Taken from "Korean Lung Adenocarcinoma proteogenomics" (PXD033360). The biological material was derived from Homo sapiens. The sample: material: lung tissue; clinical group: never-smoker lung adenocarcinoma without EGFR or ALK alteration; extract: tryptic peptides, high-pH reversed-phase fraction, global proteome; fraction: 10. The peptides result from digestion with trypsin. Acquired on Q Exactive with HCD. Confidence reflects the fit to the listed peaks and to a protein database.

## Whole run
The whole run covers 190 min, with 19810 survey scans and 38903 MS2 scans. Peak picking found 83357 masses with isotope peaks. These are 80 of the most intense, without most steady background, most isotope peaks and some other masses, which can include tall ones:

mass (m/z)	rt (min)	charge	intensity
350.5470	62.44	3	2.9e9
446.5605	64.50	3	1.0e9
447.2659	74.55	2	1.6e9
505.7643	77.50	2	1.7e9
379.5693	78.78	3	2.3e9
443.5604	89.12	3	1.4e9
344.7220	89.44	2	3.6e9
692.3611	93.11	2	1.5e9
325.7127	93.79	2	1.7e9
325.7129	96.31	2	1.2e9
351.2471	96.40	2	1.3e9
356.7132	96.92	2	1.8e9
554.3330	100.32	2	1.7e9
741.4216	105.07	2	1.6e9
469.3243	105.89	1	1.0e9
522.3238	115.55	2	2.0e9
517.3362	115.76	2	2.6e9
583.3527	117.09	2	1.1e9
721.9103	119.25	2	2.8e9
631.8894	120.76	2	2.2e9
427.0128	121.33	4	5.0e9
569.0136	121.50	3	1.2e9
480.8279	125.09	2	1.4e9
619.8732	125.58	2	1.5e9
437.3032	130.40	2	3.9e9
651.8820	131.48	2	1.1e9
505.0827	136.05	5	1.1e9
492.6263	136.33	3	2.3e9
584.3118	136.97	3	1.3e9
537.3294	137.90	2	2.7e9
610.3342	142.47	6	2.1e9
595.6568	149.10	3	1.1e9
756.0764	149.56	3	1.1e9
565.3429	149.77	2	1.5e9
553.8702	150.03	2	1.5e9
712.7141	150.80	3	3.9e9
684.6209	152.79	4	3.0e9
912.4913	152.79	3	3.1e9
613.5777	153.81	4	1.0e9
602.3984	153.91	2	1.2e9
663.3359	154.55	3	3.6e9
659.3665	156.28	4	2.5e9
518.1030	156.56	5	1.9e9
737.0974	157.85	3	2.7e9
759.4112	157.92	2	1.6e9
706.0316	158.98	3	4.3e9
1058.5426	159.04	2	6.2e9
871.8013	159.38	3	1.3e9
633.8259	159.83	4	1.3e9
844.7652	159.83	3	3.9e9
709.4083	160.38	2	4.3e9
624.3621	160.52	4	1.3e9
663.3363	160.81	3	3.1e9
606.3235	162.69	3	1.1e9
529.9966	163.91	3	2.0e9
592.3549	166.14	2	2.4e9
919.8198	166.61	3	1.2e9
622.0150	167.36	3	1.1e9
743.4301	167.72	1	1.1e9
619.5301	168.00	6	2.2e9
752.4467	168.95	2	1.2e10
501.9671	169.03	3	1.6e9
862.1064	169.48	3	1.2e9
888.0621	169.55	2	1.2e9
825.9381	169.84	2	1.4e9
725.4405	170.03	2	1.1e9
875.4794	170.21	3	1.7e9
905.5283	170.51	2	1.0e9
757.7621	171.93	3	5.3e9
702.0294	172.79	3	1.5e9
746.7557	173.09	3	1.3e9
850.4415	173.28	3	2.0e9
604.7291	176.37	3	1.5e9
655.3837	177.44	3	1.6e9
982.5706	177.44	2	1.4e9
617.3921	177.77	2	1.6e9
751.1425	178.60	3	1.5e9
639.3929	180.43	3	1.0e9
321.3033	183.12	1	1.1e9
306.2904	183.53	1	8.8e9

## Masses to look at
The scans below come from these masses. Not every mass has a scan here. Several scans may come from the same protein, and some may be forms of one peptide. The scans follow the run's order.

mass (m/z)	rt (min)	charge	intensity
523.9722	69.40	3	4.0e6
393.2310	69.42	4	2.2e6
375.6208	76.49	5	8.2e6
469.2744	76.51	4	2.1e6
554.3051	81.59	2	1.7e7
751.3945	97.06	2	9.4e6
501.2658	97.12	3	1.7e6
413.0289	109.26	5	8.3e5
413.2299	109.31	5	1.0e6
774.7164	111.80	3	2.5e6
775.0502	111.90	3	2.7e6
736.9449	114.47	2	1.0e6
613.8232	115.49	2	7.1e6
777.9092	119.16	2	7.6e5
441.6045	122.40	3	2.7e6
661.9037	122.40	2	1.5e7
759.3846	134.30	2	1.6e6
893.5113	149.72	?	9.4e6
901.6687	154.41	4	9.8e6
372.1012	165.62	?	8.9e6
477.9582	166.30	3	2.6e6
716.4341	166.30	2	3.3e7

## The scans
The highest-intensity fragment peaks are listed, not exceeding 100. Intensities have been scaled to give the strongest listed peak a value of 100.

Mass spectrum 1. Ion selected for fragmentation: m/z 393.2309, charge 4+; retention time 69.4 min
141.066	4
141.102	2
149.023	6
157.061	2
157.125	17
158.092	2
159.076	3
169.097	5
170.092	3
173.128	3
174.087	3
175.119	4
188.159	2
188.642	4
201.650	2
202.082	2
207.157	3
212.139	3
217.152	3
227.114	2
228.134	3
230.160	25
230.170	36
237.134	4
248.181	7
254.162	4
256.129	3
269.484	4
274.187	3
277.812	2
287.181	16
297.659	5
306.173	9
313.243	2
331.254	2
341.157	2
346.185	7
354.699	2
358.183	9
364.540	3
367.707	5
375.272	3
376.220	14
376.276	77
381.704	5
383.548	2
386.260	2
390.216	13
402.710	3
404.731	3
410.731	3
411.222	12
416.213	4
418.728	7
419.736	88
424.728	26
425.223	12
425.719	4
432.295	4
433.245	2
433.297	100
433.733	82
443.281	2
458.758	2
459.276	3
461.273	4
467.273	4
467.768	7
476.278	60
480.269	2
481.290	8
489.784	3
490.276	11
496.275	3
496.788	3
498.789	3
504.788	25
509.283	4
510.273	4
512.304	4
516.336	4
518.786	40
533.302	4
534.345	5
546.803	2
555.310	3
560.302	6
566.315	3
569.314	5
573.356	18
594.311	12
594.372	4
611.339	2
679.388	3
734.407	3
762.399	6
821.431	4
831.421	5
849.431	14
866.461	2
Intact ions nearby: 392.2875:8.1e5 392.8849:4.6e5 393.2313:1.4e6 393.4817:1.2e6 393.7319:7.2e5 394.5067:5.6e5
Call: NSRPRPASLGTGK[TMT6plex], 0.99
Fragment matches: 141.066 = internal-AS-H2O, 141.102 = internal-PA-CO, 159.076 = internal-AS, 169.097 = internal-PA, 174.087 = a2, 188.642 = y1²⁺, 202.082 = b2, 217.152 = y2²⁺, 230.170 = intact tag, 254.162 = internal-RP, 256.129 = internal-PAS, 287.181 = y4-H2O²⁺, 297.659 = b5-NH3²⁺, 306.173 = b5²⁺, 341.157 = b3-NH3, 346.185 = b6-NH3²⁺, 354.699 = b6²⁺, 358.183 = b3, 376.276 = y1, 381.704 = b7-NH3²⁺, 390.216 = b7²⁺, 424.728 = b8-H2O²⁺, 425.223 = b8-NH3²⁺, 433.297 = y2, 433.733 = b8²⁺, 490.276 = b9²⁺, 509.283 = internal-PRPAS, 510.273 = b10-NH3²⁺, 516.336 = y3-H2O, 518.786 = b10²⁺, 534.345 = y3, 560.302 = b11-H2O²⁺, 569.314 = b11²⁺, 573.356 = y4-H2O, 594.311 = b5-NH3, 611.339 = b5, 762.399 = b7-NH3, 849.431 = b8-NH3, 866.461 = b8

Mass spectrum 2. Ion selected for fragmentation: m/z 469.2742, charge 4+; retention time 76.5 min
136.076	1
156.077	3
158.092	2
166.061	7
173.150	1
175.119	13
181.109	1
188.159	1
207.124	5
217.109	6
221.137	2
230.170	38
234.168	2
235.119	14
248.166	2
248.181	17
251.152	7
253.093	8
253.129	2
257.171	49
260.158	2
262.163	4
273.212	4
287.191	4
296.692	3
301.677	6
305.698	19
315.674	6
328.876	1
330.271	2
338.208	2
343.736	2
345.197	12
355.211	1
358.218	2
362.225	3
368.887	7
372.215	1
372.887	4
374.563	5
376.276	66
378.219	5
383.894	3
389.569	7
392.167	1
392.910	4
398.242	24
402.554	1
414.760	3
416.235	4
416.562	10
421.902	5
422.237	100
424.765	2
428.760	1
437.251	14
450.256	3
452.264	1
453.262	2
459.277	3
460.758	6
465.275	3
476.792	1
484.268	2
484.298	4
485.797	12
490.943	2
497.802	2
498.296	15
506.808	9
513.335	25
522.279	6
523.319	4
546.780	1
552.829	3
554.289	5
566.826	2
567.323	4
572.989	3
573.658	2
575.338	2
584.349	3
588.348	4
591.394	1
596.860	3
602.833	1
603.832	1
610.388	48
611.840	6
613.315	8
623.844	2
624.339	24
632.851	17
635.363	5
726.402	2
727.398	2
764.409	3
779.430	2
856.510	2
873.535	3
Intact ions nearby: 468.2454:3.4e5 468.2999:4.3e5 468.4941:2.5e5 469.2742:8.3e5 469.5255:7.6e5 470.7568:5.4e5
Call: [TMT6plex]-DREILRHDPHK[TMT6plex], 0.99
Fragment matches: 207.124 = internal-PH-CO, 230.170 = intact tag, 235.119 = internal-PH, 251.152 = b2²⁺, 253.093 = internal-HD, 257.171 = y2²⁺, 305.698 = y3²⁺, 315.674 = b3²⁺, 338.208 = b6³⁺, 345.197 = b1, 372.215 = b4²⁺, 376.276 = y1, 383.894 = b7³⁺, 422.237 = b8³⁺, 428.760 = b5²⁺, 484.268 = b2-NH3, 497.802 = b6-H2O²⁺, 498.296 = b6-NH3²⁺, 506.808 = b6²⁺, 513.335 = y2, 522.279 = internal-LRHD, 566.826 = b7-NH3²⁺, 575.338 = b7²⁺, 610.388 = y3, 613.315 = b3-NH3, 623.844 = b8-H2O²⁺, 624.339 = b8-NH3²⁺, 632.851 = b8²⁺, 726.402 = b4-NH3, 856.510 = b5

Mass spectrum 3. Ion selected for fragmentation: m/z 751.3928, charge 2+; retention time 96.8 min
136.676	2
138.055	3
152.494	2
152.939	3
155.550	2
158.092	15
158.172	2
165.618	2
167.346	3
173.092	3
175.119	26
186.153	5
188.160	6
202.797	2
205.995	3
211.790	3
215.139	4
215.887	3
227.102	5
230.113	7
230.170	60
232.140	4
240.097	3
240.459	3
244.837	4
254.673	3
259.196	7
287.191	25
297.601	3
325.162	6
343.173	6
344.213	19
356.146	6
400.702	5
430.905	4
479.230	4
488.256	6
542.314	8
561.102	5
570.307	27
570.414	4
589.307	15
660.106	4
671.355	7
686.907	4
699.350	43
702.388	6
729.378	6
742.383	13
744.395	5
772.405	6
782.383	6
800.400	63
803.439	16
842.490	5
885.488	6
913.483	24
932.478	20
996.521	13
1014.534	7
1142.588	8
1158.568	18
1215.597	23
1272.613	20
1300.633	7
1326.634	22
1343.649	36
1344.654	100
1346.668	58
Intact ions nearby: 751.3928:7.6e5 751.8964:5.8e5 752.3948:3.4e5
Call: [TMT6plex]-GGPEETITQQGR, 0.99
Fragment matches: 158.092 = y1-NH3, 175.119 = y1, 215.139 = internal-TI, 227.102 = internal-PE, 230.113 = internal-TQ, 230.170 = intact tag, 232.140 = y2, 259.196 = a1, 287.191 = b1, 343.173 = y3-NH3, 344.213 = b2, 356.146 = internal-PEE, 488.256 = y4, 542.314 = a4, 570.307 = b4, 589.307 = y5, 671.355 = a5, 699.350 = b5, 702.388 = y6, 742.383 = p-H2O²⁺, 772.405 = a6, 782.383 = b6-H2O, 800.400 = b6, 803.439 = y7, 885.488 = a7, 913.483 = b7, 932.478 = y8, 996.521 = b8-H2O, 1014.534 = b8, 1142.588 = b9, 1158.568 = y10, 1215.597 = y11

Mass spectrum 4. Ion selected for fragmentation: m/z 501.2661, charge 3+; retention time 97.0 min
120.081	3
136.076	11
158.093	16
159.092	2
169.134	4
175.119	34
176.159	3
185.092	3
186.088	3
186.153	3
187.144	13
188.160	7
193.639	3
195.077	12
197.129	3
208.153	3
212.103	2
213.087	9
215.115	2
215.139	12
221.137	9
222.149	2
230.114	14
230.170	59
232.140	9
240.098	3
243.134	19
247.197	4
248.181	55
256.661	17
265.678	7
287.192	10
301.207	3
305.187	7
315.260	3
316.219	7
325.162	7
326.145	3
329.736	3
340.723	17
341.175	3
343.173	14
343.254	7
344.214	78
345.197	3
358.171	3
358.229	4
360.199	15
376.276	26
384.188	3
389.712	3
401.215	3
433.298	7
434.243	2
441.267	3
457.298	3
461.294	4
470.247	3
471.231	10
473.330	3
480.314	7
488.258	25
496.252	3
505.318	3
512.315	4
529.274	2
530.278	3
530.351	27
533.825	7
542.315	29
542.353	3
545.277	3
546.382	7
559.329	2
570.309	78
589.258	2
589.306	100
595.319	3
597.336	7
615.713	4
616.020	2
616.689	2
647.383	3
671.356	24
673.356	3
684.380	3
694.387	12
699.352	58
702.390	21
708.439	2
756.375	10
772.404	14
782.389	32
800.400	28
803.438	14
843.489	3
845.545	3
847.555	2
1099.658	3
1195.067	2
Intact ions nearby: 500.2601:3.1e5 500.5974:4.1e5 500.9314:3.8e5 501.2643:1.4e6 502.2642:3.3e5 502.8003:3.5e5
Same neutral mass as scan 3, in a different charge state and at about the same time. Recurring here: that scan's b5, b6, y1, y2, y4, y5, y6 and y7.
Call: [TMT6plex]-GGPEETITQQGR, 0.99
Fragment matches: 158.093 = y1-NH3, 175.119 = y1, 186.088 = internal-QG, 187.144 = internal-TI-CO, 197.129 = internal-TI-H2O, 212.103 = internal-TQ-H2O, 215.115 = y2-NH3, 215.139 = internal-TI, 230.114 = internal-TQ, 230.170 = intact tag, 232.140 = y2, 287.192 = b1, 316.219 = a2, 343.173 = y3-NH3, 344.214 = b2, 358.171 = internal-TQQ, 360.199 = y3, 441.267 = b3, 470.247 = y4-H2O, 471.231 = y4-NH3, 488.258 = y4, 542.315 = a4, 570.309 = b4, 589.306 = y5, 671.356 = a5, 684.380 = y6-H2O, 699.352 = b5, 702.390 = y6, 772.404 = a6, 782.389 = b6-H2O, 800.400 = b6, 803.438 = y7

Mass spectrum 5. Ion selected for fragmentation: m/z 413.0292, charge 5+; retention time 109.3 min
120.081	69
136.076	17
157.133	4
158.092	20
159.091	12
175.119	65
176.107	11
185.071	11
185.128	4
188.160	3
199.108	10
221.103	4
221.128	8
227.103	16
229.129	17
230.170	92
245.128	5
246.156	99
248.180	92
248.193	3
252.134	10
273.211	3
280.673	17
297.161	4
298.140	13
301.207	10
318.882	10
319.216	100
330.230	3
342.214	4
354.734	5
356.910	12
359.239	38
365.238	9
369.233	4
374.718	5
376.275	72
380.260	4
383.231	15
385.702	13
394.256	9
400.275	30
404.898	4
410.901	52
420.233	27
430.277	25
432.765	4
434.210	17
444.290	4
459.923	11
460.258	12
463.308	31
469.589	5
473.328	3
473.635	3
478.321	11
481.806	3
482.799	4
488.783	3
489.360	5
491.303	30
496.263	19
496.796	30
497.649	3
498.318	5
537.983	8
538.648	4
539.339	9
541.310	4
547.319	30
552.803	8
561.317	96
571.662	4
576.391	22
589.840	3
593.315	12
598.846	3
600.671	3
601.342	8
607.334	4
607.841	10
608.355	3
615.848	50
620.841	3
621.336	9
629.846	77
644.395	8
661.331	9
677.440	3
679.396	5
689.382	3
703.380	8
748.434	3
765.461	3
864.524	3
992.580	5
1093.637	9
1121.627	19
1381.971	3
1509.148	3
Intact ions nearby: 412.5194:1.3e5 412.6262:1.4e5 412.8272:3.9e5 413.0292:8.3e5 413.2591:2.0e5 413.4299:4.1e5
Call: [TMT6plex]-LRHEVQEHFPEALAR, 0.99
Fragment matches: 120.081 = immonium F, 158.092 = y1-NH3, 175.119 = y1, 229.129 = y2-NH3, 230.170 = intact tag, 246.156 = y2, 298.140 = internal-PEA, 342.214 = y3-NH3, 359.239 = y3, 374.718 = b4-NH3²⁺, 383.231 = b4²⁺, 420.233 = b8³⁺, 430.277 = y4, 432.765 = b5²⁺, 496.796 = b6²⁺, 541.310 = y5-H2O, 552.803 = b7-NH3²⁺, 561.317 = b7²⁺, 620.841 = b8-H2O²⁺, 621.336 = b8-NH3²⁺, 629.846 = b8²⁺, 703.380 = b9²⁺, 748.434 = b4-NH3, 765.461 = b4, 864.524 = b5, 992.580 = b6, 1093.637 = a7, 1121.627 = b7

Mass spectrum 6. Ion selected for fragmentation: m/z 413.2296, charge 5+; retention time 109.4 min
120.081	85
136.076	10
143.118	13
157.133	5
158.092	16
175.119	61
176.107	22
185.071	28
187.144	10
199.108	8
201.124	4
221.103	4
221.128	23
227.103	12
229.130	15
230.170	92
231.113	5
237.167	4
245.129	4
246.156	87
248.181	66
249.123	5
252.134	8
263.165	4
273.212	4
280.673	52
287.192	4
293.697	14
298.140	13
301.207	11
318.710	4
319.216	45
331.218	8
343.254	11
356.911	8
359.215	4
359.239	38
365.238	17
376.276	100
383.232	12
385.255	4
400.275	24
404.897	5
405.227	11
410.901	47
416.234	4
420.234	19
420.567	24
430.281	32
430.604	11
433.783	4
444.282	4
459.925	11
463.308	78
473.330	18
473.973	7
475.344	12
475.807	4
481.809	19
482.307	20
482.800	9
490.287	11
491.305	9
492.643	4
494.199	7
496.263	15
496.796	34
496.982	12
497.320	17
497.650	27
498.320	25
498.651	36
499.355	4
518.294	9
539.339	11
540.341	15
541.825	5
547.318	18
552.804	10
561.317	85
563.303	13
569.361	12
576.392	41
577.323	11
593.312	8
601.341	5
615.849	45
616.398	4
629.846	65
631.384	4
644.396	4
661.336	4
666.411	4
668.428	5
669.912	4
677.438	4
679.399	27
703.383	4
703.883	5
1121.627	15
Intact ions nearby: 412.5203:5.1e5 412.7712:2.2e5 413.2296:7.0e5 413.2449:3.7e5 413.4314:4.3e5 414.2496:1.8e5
Call: [TMT6plex]-LRHEVQEHFPEALAR with an M+1 precursor, 0.99
Fragment matches: 120.081 = immonium F, 158.092 = y1-NH3, 175.119 = y1, 229.130 = y2-NH3, 230.170 = intact tag, 246.156 = y2, 298.140 = internal-PEA, 318.710 = b3²⁺, 343.254 = b1, 359.239 = y3, 383.232 = b4²⁺, 420.234 = b8³⁺, 420.567 = b8³⁺ isotope, 430.281 = y4, 496.796 = b6²⁺, 499.355 = b2, 552.804 = b7-NH3²⁺, 561.317 = b7²⁺, 629.846 = b8²⁺, 703.383 = b9²⁺, 703.883 = b9²⁺ isotope, 1121.627 = b7

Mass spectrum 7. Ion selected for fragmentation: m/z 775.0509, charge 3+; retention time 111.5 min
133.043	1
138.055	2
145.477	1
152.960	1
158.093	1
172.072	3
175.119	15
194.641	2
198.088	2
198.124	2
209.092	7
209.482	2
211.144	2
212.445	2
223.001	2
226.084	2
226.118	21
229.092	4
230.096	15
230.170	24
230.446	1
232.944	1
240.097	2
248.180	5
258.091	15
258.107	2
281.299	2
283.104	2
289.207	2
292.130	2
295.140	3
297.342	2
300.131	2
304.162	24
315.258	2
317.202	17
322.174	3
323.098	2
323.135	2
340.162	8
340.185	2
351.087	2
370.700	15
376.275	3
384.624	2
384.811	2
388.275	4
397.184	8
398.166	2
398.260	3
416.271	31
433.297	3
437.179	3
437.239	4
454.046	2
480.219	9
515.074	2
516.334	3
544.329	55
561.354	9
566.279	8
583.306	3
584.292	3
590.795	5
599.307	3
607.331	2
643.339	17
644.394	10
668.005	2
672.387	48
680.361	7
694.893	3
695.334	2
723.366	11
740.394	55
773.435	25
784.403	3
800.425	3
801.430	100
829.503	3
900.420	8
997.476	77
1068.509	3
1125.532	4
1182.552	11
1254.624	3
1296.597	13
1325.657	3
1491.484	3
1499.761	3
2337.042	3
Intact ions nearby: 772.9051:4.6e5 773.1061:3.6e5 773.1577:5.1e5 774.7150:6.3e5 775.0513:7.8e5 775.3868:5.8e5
Call: [TMT6plex]-SVQQEPQNGGAPC[Carbamidomethyl]PPLEER with an M+1 precursor, 0.99
Fragment matches: 133.043 = immonium C(cam), 158.093 = y1-NH3, 172.072 = internal-NG, 175.119 = y1, 198.124 = internal-PQ-CO, 211.144 = internal-PL, 226.118 = internal-PQ, 229.092 = internal-NGG, 230.096 = internal-PC[Carbamidomethyl]-CO, 230.170 = intact tag, 240.097 = internal-QE-H2O, 258.091 = internal-PC[Carbamidomethyl], 258.107 = internal-QE, 289.207 = a1, 300.131 = internal-QNG, 304.162 = y2, 317.202 = b1, 322.174 = y5²⁺, 340.162 = internal-PQN, 340.185 = internal-PLE, 370.700 = y6²⁺, 388.275 = a2, 397.184 = internal-PQNG, 398.260 = b2-H2O, 416.271 = b2, 437.239 = internal-PPLE, 516.334 = a3, 544.329 = b3, 566.279 = internal-PPLEE, 643.339 = y5, 644.394 = a4, 672.387 = b4, 723.366 = y6-NH3, 740.394 = y6, 773.435 = a5, 784.403 = b5-NH3, 801.430 = b5, 900.420 = y7, 997.476 = y8, 1068.509 = y9, 1125.532 = y10, 1182.552 = y11, 1254.624 = b10, 1296.597 = y12, 1325.657 = b11

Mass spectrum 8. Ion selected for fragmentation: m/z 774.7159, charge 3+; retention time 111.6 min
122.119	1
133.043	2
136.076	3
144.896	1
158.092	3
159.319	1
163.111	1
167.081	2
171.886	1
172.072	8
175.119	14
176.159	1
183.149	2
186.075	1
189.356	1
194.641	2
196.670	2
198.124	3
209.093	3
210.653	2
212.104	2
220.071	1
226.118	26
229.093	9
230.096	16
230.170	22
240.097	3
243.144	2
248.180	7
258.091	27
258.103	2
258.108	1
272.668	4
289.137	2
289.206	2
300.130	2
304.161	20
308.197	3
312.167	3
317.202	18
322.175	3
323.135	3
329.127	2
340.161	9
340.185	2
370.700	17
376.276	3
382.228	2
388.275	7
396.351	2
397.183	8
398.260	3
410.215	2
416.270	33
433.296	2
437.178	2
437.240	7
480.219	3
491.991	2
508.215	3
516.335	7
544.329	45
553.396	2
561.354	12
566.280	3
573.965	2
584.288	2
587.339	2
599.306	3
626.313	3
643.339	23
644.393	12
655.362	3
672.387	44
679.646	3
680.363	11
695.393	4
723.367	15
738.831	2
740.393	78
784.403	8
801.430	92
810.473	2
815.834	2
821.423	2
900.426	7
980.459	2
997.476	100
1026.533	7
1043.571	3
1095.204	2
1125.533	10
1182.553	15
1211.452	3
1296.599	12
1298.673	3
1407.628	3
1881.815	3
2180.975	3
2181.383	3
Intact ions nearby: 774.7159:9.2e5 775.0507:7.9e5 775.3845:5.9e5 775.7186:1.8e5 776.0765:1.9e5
Call: [TMT6plex]-SVQQEPQNGGAPC[Carbamidomethyl]PPLEER, 0.99
Fragment matches: 133.043 = immonium C(cam), 158.092 = y1-NH3, 172.072 = internal-NG, 175.119 = y1, 198.124 = internal-PQ-CO, 226.118 = internal-PQ, 229.093 = internal-NGG, 230.096 = internal-PC[Carbamidomethyl]-CO, 230.170 = intact tag, 240.097 = internal-QE-H2O, 258.091 = internal-PC[Carbamidomethyl], 258.108 = internal-QE, 289.206 = a1, 300.130 = internal-QNG, 304.161 = y2, 308.197 = internal-PPL, 317.202 = b1, 322.175 = y5²⁺, 329.127 = internal-APC[Carbamidomethyl], 340.161 = internal-PQN, 340.185 = internal-PLE, 370.700 = y6²⁺, 388.275 = a2, 397.183 = internal-PQNG, 398.260 = b2-H2O, 416.270 = b2, 437.240 = internal-PPLE, 516.335 = a3, 544.329 = b3, 566.280 = internal-PPLEE, 626.313 = y5-NH3, 643.339 = y5, 644.393 = a4, 655.362 = b4-NH3, 672.387 = b4, 723.367 = y6-NH3, 740.393 = y6, 784.403 = b5-NH3, 801.430 = b5, 900.426 = y7, 997.476 = y8, 1026.533 = b7, 1125.533 = y10, 1182.553 = y11, 1296.599 = y12, 1407.628 = y13-NH3

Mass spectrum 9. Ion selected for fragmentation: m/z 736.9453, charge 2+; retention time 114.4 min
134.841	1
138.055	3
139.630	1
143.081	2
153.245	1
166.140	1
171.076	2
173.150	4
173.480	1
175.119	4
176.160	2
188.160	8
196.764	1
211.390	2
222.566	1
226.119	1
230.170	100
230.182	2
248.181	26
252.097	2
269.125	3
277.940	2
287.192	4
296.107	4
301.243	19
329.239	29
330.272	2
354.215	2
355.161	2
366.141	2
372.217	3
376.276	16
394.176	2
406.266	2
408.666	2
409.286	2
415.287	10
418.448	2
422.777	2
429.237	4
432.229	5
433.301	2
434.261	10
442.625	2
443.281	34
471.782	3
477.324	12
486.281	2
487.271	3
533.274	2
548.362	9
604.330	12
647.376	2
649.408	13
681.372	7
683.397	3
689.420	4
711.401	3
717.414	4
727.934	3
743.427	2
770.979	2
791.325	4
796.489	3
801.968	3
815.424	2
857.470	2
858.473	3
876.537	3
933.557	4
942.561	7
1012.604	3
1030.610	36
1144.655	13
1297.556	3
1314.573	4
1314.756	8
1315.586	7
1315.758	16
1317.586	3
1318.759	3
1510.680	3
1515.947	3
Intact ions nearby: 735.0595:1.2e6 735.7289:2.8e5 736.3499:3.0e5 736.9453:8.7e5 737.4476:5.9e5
Call: [TMT6plex]-VNPGGGITATK[TMT6plex], 0.99
Fragment matches: 230.170 = intact tag, 269.125 = internal-NPG, 301.243 = a1, 329.239 = b1, 376.276 = y1, 415.287 = a2, 443.281 = b2, 477.324 = y2, 548.362 = y3, 649.408 = y4, 711.401 = b6, 727.934 = p-H2O²⁺, 876.537 = y7, 933.557 = y8, 1012.604 = y9-H2O, 1030.610 = y9, 1144.655 = y10

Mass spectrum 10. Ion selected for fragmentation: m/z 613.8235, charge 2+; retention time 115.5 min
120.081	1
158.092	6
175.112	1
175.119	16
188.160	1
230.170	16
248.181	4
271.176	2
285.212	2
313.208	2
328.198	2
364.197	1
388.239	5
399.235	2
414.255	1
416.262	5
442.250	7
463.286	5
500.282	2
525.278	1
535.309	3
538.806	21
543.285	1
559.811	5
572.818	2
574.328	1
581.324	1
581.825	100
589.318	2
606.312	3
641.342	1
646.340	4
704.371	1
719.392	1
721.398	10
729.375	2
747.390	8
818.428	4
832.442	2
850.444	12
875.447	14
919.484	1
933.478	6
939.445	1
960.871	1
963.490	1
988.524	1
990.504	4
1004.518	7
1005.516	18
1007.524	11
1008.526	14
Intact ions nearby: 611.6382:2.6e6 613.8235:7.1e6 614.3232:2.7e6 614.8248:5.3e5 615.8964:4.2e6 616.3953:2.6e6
Call: [TMT6plex]-M[Oxidation]EFGTAGLR, 0.99
Fragment matches: 120.081 = immonium F, 158.092 = y1-NH3, 175.119 = y1, 230.170 = intact tag, 271.176 = y2-NH3, 328.198 = y3-NH3, 399.235 = y4-NH3, 416.262 = y4, 442.250 = b2-CH4SO, 500.282 = y5-NH3, 574.328 = y6, 581.825 = p-CH4SO²⁺, 589.318 = b3-CH4SO, 646.340 = b4-CH4SO, 704.371 = y7-NH3, 721.398 = y7, 747.390 = b5-CH4SO, 818.428 = b6-CH4SO, 850.444 = y8, 875.447 = b7-CH4SO, 939.445 = b7, 988.524 = b8-CH4SO

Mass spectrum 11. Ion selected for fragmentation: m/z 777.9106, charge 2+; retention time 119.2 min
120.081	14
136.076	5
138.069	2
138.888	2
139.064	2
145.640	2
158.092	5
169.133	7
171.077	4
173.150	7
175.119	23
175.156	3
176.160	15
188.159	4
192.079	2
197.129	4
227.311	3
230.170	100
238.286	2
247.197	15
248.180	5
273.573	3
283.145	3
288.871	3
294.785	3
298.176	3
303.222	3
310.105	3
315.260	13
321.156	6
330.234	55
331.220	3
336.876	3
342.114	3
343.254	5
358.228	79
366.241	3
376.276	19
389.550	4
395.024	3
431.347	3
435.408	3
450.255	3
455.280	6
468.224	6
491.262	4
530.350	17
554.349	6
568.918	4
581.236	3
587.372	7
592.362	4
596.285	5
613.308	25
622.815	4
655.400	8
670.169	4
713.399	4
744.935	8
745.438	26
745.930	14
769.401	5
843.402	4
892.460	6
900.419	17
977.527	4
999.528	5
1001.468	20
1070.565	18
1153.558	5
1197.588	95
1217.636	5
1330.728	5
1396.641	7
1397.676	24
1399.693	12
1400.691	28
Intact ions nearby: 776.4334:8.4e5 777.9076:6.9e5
Call: [TMT6plex]-QPVTGTEGAFYR, 0.99
Fragment matches: 120.081 = immonium F, 136.076 = immonium Y, 158.092 = y1-NH3, 169.133 = internal-PV-CO, 175.119 = y1, 197.129 = internal-PV, 230.170 = intact tag, 298.176 = internal-PVT, 321.156 = y2-NH3, 330.234 = a1, 358.228 = b1, 455.280 = b2, 468.224 = y3-NH3, 554.349 = b3, 596.285 = y5-NH3, 613.308 = y5, 655.400 = b4, 769.401 = p-NH3²⁺, 843.402 = y7, 900.419 = y8, 999.528 = b8, 1001.468 = y9, 1070.565 = b9, 1197.588 = y11, 1217.636 = b10

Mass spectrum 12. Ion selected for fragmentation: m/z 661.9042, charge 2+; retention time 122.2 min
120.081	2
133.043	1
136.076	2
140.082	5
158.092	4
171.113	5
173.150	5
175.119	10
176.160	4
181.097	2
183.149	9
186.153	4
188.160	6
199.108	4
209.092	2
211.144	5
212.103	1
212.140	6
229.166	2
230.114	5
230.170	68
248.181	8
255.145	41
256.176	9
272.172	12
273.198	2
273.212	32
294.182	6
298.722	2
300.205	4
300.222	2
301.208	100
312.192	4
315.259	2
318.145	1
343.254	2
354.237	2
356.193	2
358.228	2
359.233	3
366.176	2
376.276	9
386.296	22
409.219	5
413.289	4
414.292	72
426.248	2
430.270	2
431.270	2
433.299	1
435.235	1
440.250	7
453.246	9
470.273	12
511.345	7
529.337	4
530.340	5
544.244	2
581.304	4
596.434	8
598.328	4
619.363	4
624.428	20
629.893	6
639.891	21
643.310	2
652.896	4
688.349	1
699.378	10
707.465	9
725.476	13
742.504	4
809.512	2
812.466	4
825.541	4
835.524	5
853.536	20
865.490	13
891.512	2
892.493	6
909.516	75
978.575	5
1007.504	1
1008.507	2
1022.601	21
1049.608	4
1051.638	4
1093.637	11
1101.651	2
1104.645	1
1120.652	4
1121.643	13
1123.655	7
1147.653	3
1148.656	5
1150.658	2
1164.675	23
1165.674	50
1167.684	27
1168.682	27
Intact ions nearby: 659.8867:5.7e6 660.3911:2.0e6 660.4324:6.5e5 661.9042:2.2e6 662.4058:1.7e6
Call: [TMT6plex]-ALPITQPTPR, 0.99
Fragment matches: 158.092 = y1-NH3, 171.113 = internal-PT-CO, 175.119 = y1, 181.097 = internal-PT-H2O, 183.149 = internal-LP-CO, 199.108 = internal-PT, 211.144 = internal-LP, 212.103 = internal-TQ-H2O, 230.114 = internal-TQ, 230.170 = intact tag, 255.145 = y2-NH3, 272.172 = y2, 273.212 = a1, 294.182 = internal-PIT-H2O, 301.208 = b1, 312.192 = internal-PIT, 356.193 = y3-NH3, 386.296 = a2, 414.292 = b2, 440.250 = internal-PITQ, 453.246 = y4-NH3, 470.273 = y4, 511.345 = b3, 581.304 = y5-NH3, 596.434 = a4, 598.328 = y5, 624.428 = b4, 652.896 = p-H2O²⁺, 699.378 = y6, 707.465 = b5-H2O, 725.476 = b5, 812.466 = y7, 825.541 = a6, 835.524 = b6-H2O, 853.536 = b6, 891.512 = y8-H2O, 892.493 = y8-NH3, 909.516 = y8, 1022.601 = y9, 1051.638 = b8

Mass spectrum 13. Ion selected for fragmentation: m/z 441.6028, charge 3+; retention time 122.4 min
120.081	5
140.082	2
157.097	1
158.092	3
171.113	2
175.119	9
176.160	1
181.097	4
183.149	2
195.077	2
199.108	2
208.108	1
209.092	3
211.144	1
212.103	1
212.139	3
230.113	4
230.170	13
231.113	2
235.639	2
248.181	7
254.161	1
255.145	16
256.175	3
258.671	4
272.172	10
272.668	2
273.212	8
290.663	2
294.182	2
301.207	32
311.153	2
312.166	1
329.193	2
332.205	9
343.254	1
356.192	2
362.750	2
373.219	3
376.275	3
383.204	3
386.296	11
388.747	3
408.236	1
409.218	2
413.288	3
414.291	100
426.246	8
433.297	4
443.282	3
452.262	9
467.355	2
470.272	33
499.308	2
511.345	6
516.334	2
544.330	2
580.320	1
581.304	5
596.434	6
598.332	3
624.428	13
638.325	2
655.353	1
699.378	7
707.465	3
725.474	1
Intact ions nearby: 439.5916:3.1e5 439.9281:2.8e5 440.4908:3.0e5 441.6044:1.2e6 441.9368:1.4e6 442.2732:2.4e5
The same neutral mass as scan 12, in a different charge state and at about the same time. The peaks in common include that scan's b3, b4, b5, y1, y2, y4, y5 and y6.
Call: [TMT6plex]-ALPITQPTPR, 0.99
Fragment matches: 158.092 = y1-NH3, 171.113 = internal-PT-CO, 175.119 = y1, 181.097 = internal-PT-H2O, 183.149 = internal-LP-CO, 199.108 = internal-PT, 211.144 = internal-LP, 212.103 = internal-TQ-H2O, 230.113 = internal-TQ, 230.170 = intact tag, 235.639 = y4²⁺, 254.161 = y2-H2O, 255.145 = y2-NH3, 272.172 = y2, 273.212 = a1, 290.663 = y5-H2O²⁺, 301.207 = b1, 356.192 = y3-NH3, 373.219 = y3, 386.296 = a2, 414.291 = b2, 452.262 = y4-H2O, 470.272 = y4, 511.345 = b3, 580.320 = y5-H2O, 581.304 = y5-NH3, 596.434 = a4, 598.332 = y5, 624.428 = b4, 699.378 = y6, 707.465 = b5-H2O, 725.474 = b5

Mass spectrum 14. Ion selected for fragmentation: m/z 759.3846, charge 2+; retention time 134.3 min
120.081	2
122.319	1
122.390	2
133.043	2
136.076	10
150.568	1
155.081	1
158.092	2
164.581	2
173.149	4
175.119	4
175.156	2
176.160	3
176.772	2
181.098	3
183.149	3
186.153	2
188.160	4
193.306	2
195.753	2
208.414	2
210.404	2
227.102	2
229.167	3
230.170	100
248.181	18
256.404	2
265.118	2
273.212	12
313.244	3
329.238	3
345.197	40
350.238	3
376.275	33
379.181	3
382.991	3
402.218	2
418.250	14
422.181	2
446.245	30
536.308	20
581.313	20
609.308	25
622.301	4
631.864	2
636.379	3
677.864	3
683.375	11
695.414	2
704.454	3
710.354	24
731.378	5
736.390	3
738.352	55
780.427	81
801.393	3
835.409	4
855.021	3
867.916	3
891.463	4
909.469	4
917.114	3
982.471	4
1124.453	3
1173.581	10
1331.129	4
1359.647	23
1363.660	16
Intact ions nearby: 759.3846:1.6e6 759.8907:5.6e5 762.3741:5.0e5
Call: [TMT6plex]-DTYEPFC[Carbamidomethyl]K[TMT6plex], 0.90
Fragment matches: 120.081 = immonium F, 133.043 = immonium C(cam), 136.076 = immonium Y, 227.102 = internal-EP, 230.170 = intact tag, 265.118 = internal-TY, 345.197 = b1, 376.275 = y1, 418.250 = a2, 446.245 = b2, 536.308 = y2, 581.313 = a3, 609.308 = b3, 683.375 = y3, 710.354 = a4, 738.352 = b4, 780.427 = y4, 835.409 = b5, 891.463 = y5-H2O, 909.469 = y5, 982.471 = b6, 1173.581 = y7

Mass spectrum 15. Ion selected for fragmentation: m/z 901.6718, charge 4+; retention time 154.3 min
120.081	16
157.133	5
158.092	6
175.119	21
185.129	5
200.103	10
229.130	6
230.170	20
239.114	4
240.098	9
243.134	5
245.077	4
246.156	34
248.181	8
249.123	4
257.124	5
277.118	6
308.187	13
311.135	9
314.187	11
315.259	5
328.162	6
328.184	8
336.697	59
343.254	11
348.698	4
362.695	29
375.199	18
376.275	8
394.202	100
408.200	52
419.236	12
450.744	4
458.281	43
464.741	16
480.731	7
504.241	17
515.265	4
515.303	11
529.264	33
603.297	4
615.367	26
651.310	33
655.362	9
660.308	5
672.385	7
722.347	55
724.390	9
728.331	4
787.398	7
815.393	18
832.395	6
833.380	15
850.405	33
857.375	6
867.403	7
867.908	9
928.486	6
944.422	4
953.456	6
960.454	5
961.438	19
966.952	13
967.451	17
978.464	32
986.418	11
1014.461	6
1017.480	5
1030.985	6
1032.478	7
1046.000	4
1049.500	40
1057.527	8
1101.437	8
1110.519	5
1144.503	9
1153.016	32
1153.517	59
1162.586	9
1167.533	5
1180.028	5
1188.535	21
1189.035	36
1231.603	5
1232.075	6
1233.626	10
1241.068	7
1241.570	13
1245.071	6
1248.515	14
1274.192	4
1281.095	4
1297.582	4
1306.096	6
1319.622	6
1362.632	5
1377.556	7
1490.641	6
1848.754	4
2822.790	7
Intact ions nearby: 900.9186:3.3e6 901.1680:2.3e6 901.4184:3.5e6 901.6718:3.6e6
Call: [TMT6plex]-LDGM[Oxidation]GC[Carbamidomethyl]LEFDEERAQQEDALAQQAFEEAR with an M+2 precursor, 0.85
Fragment matches: 120.081 = immonium F, 158.092 = y1-NH3, 175.119 = y1, 229.130 = y2-NH3, 230.170 = intact tag, 246.156 = y2, 315.259 = a1, 328.162 = internal-AQQ, 343.254 = b1, 375.199 = y3, 458.281 = b2, 480.731 = y8-H2O²⁺, 504.241 = y4, 515.303 = b3, 651.310 = y5, 655.362 = b5-CH4SO, 722.347 = y6, 815.393 = b6-CH4SO, 832.395 = y7-H2O, 833.380 = y7-NH3, 850.405 = y7, 867.403 = y15²⁺, 867.908 = y15²⁺ isotope, 960.454 = y8-H2O, 961.438 = y8-NH3, 978.464 = y8, 1032.478 = y9-NH3, 1049.500 = y9, 1162.586 = y10, 1167.533 = y20²⁺, 1233.626 = y11, 1241.068 = y21²⁺, 1241.570 = y21²⁺ isotope, 1319.622 = b10-CH4SO

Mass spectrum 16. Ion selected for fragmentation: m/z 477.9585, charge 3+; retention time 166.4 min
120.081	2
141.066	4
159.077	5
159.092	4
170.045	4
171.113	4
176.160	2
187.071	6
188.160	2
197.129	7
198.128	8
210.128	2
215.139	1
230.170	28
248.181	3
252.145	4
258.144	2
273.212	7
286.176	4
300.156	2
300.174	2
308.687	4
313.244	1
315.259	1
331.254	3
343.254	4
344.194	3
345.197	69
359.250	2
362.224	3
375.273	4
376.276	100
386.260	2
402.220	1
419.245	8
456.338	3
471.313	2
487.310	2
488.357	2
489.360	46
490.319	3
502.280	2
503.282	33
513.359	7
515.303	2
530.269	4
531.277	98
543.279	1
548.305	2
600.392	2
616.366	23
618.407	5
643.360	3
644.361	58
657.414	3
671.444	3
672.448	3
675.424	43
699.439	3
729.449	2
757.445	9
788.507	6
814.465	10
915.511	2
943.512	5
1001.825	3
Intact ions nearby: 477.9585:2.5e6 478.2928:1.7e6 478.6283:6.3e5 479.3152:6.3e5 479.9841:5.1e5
Call: [TMT6plex]-DWILGEIK[TMT6plex], 0.99
Fragment matches: 159.077 = internal-GE-CO, 159.092 = immonium W, 171.113 = internal-LG, 187.071 = internal-GE, 230.170 = intact tag, 300.156 = internal-LGE, 345.197 = b1, 359.250 = y1-NH3, 376.276 = y1, 489.360 = y2, 503.282 = a2, 531.277 = b2, 600.392 = y3-H2O, 616.366 = a3, 618.407 = y3, 644.361 = b3, 657.414 = y4-H2O, 675.424 = y4, 729.449 = a4, 757.445 = b4, 788.507 = y5, 814.465 = b5, 915.511 = a6, 943.512 = b6

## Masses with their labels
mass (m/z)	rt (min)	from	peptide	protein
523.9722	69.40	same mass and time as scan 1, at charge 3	NSRPRPASLGTGK[TMT6plex]	SARG
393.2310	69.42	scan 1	NSRPRPASLGTGK[TMT6plex]	SARG
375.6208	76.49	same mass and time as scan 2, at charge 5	[TMT6plex]-DREILRHDPHK[TMT6plex]	NDUFV1
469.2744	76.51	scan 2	[TMT6plex]-DREILRHDPHK[TMT6plex]	NDUFV1
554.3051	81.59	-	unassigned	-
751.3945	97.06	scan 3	[TMT6plex]-GGPEETITQQGR	SARG
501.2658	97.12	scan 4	[TMT6plex]-GGPEETITQQGR	SARG
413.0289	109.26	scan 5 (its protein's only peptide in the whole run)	[TMT6plex]-LRHEVQEHFPEALAR	PIK3CD (rests on one peptide)
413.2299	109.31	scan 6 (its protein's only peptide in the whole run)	[TMT6plex]-LRHEVQEHFPEALAR with an M+1 precursor	PIK3CD (rests on one peptide)
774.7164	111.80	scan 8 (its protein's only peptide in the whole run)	[TMT6plex]-SVQQEPQNGGAPC[Carbamidomethyl]PPLEER	SBSPON (rests on one peptide)
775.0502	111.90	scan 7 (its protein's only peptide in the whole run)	[TMT6plex]-SVQQEPQNGGAPC[Carbamidomethyl]PPLEER with an M+1 precursor	SBSPON (rests on one peptide)
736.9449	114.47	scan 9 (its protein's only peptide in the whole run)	[TMT6plex]-VNPGGGITATK[TMT6plex]	SCYL3 (rests on one peptide)
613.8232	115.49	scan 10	[TMT6plex]-M[Oxidation]EFGTAGLR	PGM2
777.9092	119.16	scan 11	[TMT6plex]-QPVTGTEGAFYR	LMCD1
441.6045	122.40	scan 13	[TMT6plex]-ALPITQPTPR	SARG
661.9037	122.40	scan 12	[TMT6plex]-ALPITQPTPR	SARG
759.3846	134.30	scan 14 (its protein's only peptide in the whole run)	[TMT6plex]-DTYEPFC[Carbamidomethyl]K[TMT6plex]	KCTD10 (rests on one peptide)
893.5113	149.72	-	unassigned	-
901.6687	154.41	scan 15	[TMT6plex]-LDGM[Oxidation]GC[Carbamidomethyl]LEFDEERAQQEDALAQQAFEEAR with an M+2 precursor	CBFB
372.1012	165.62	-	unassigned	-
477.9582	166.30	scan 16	[TMT6plex]-DWILGEIK[TMT6plex]	NDUFV1
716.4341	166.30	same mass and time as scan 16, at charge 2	[TMT6plex]-DWILGEIK[TMT6plex]	NDUFV1

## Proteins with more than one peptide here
- Scans 1, 3, 4, 12 and 13: 3 peptides of Specifically androgen-regulated gene protein (SARG, Q9BW04). These scans cover residues 85-106 and 525-537 of its 601 residues.
- Scans 2 and 16: 2 peptides of NADH dehydrogenase [ubiquinone] flavoprotein 1, mitochondrial (NDUFV1, P49821). These scans cover residues 74-81 and 127-137 of its 464 residues.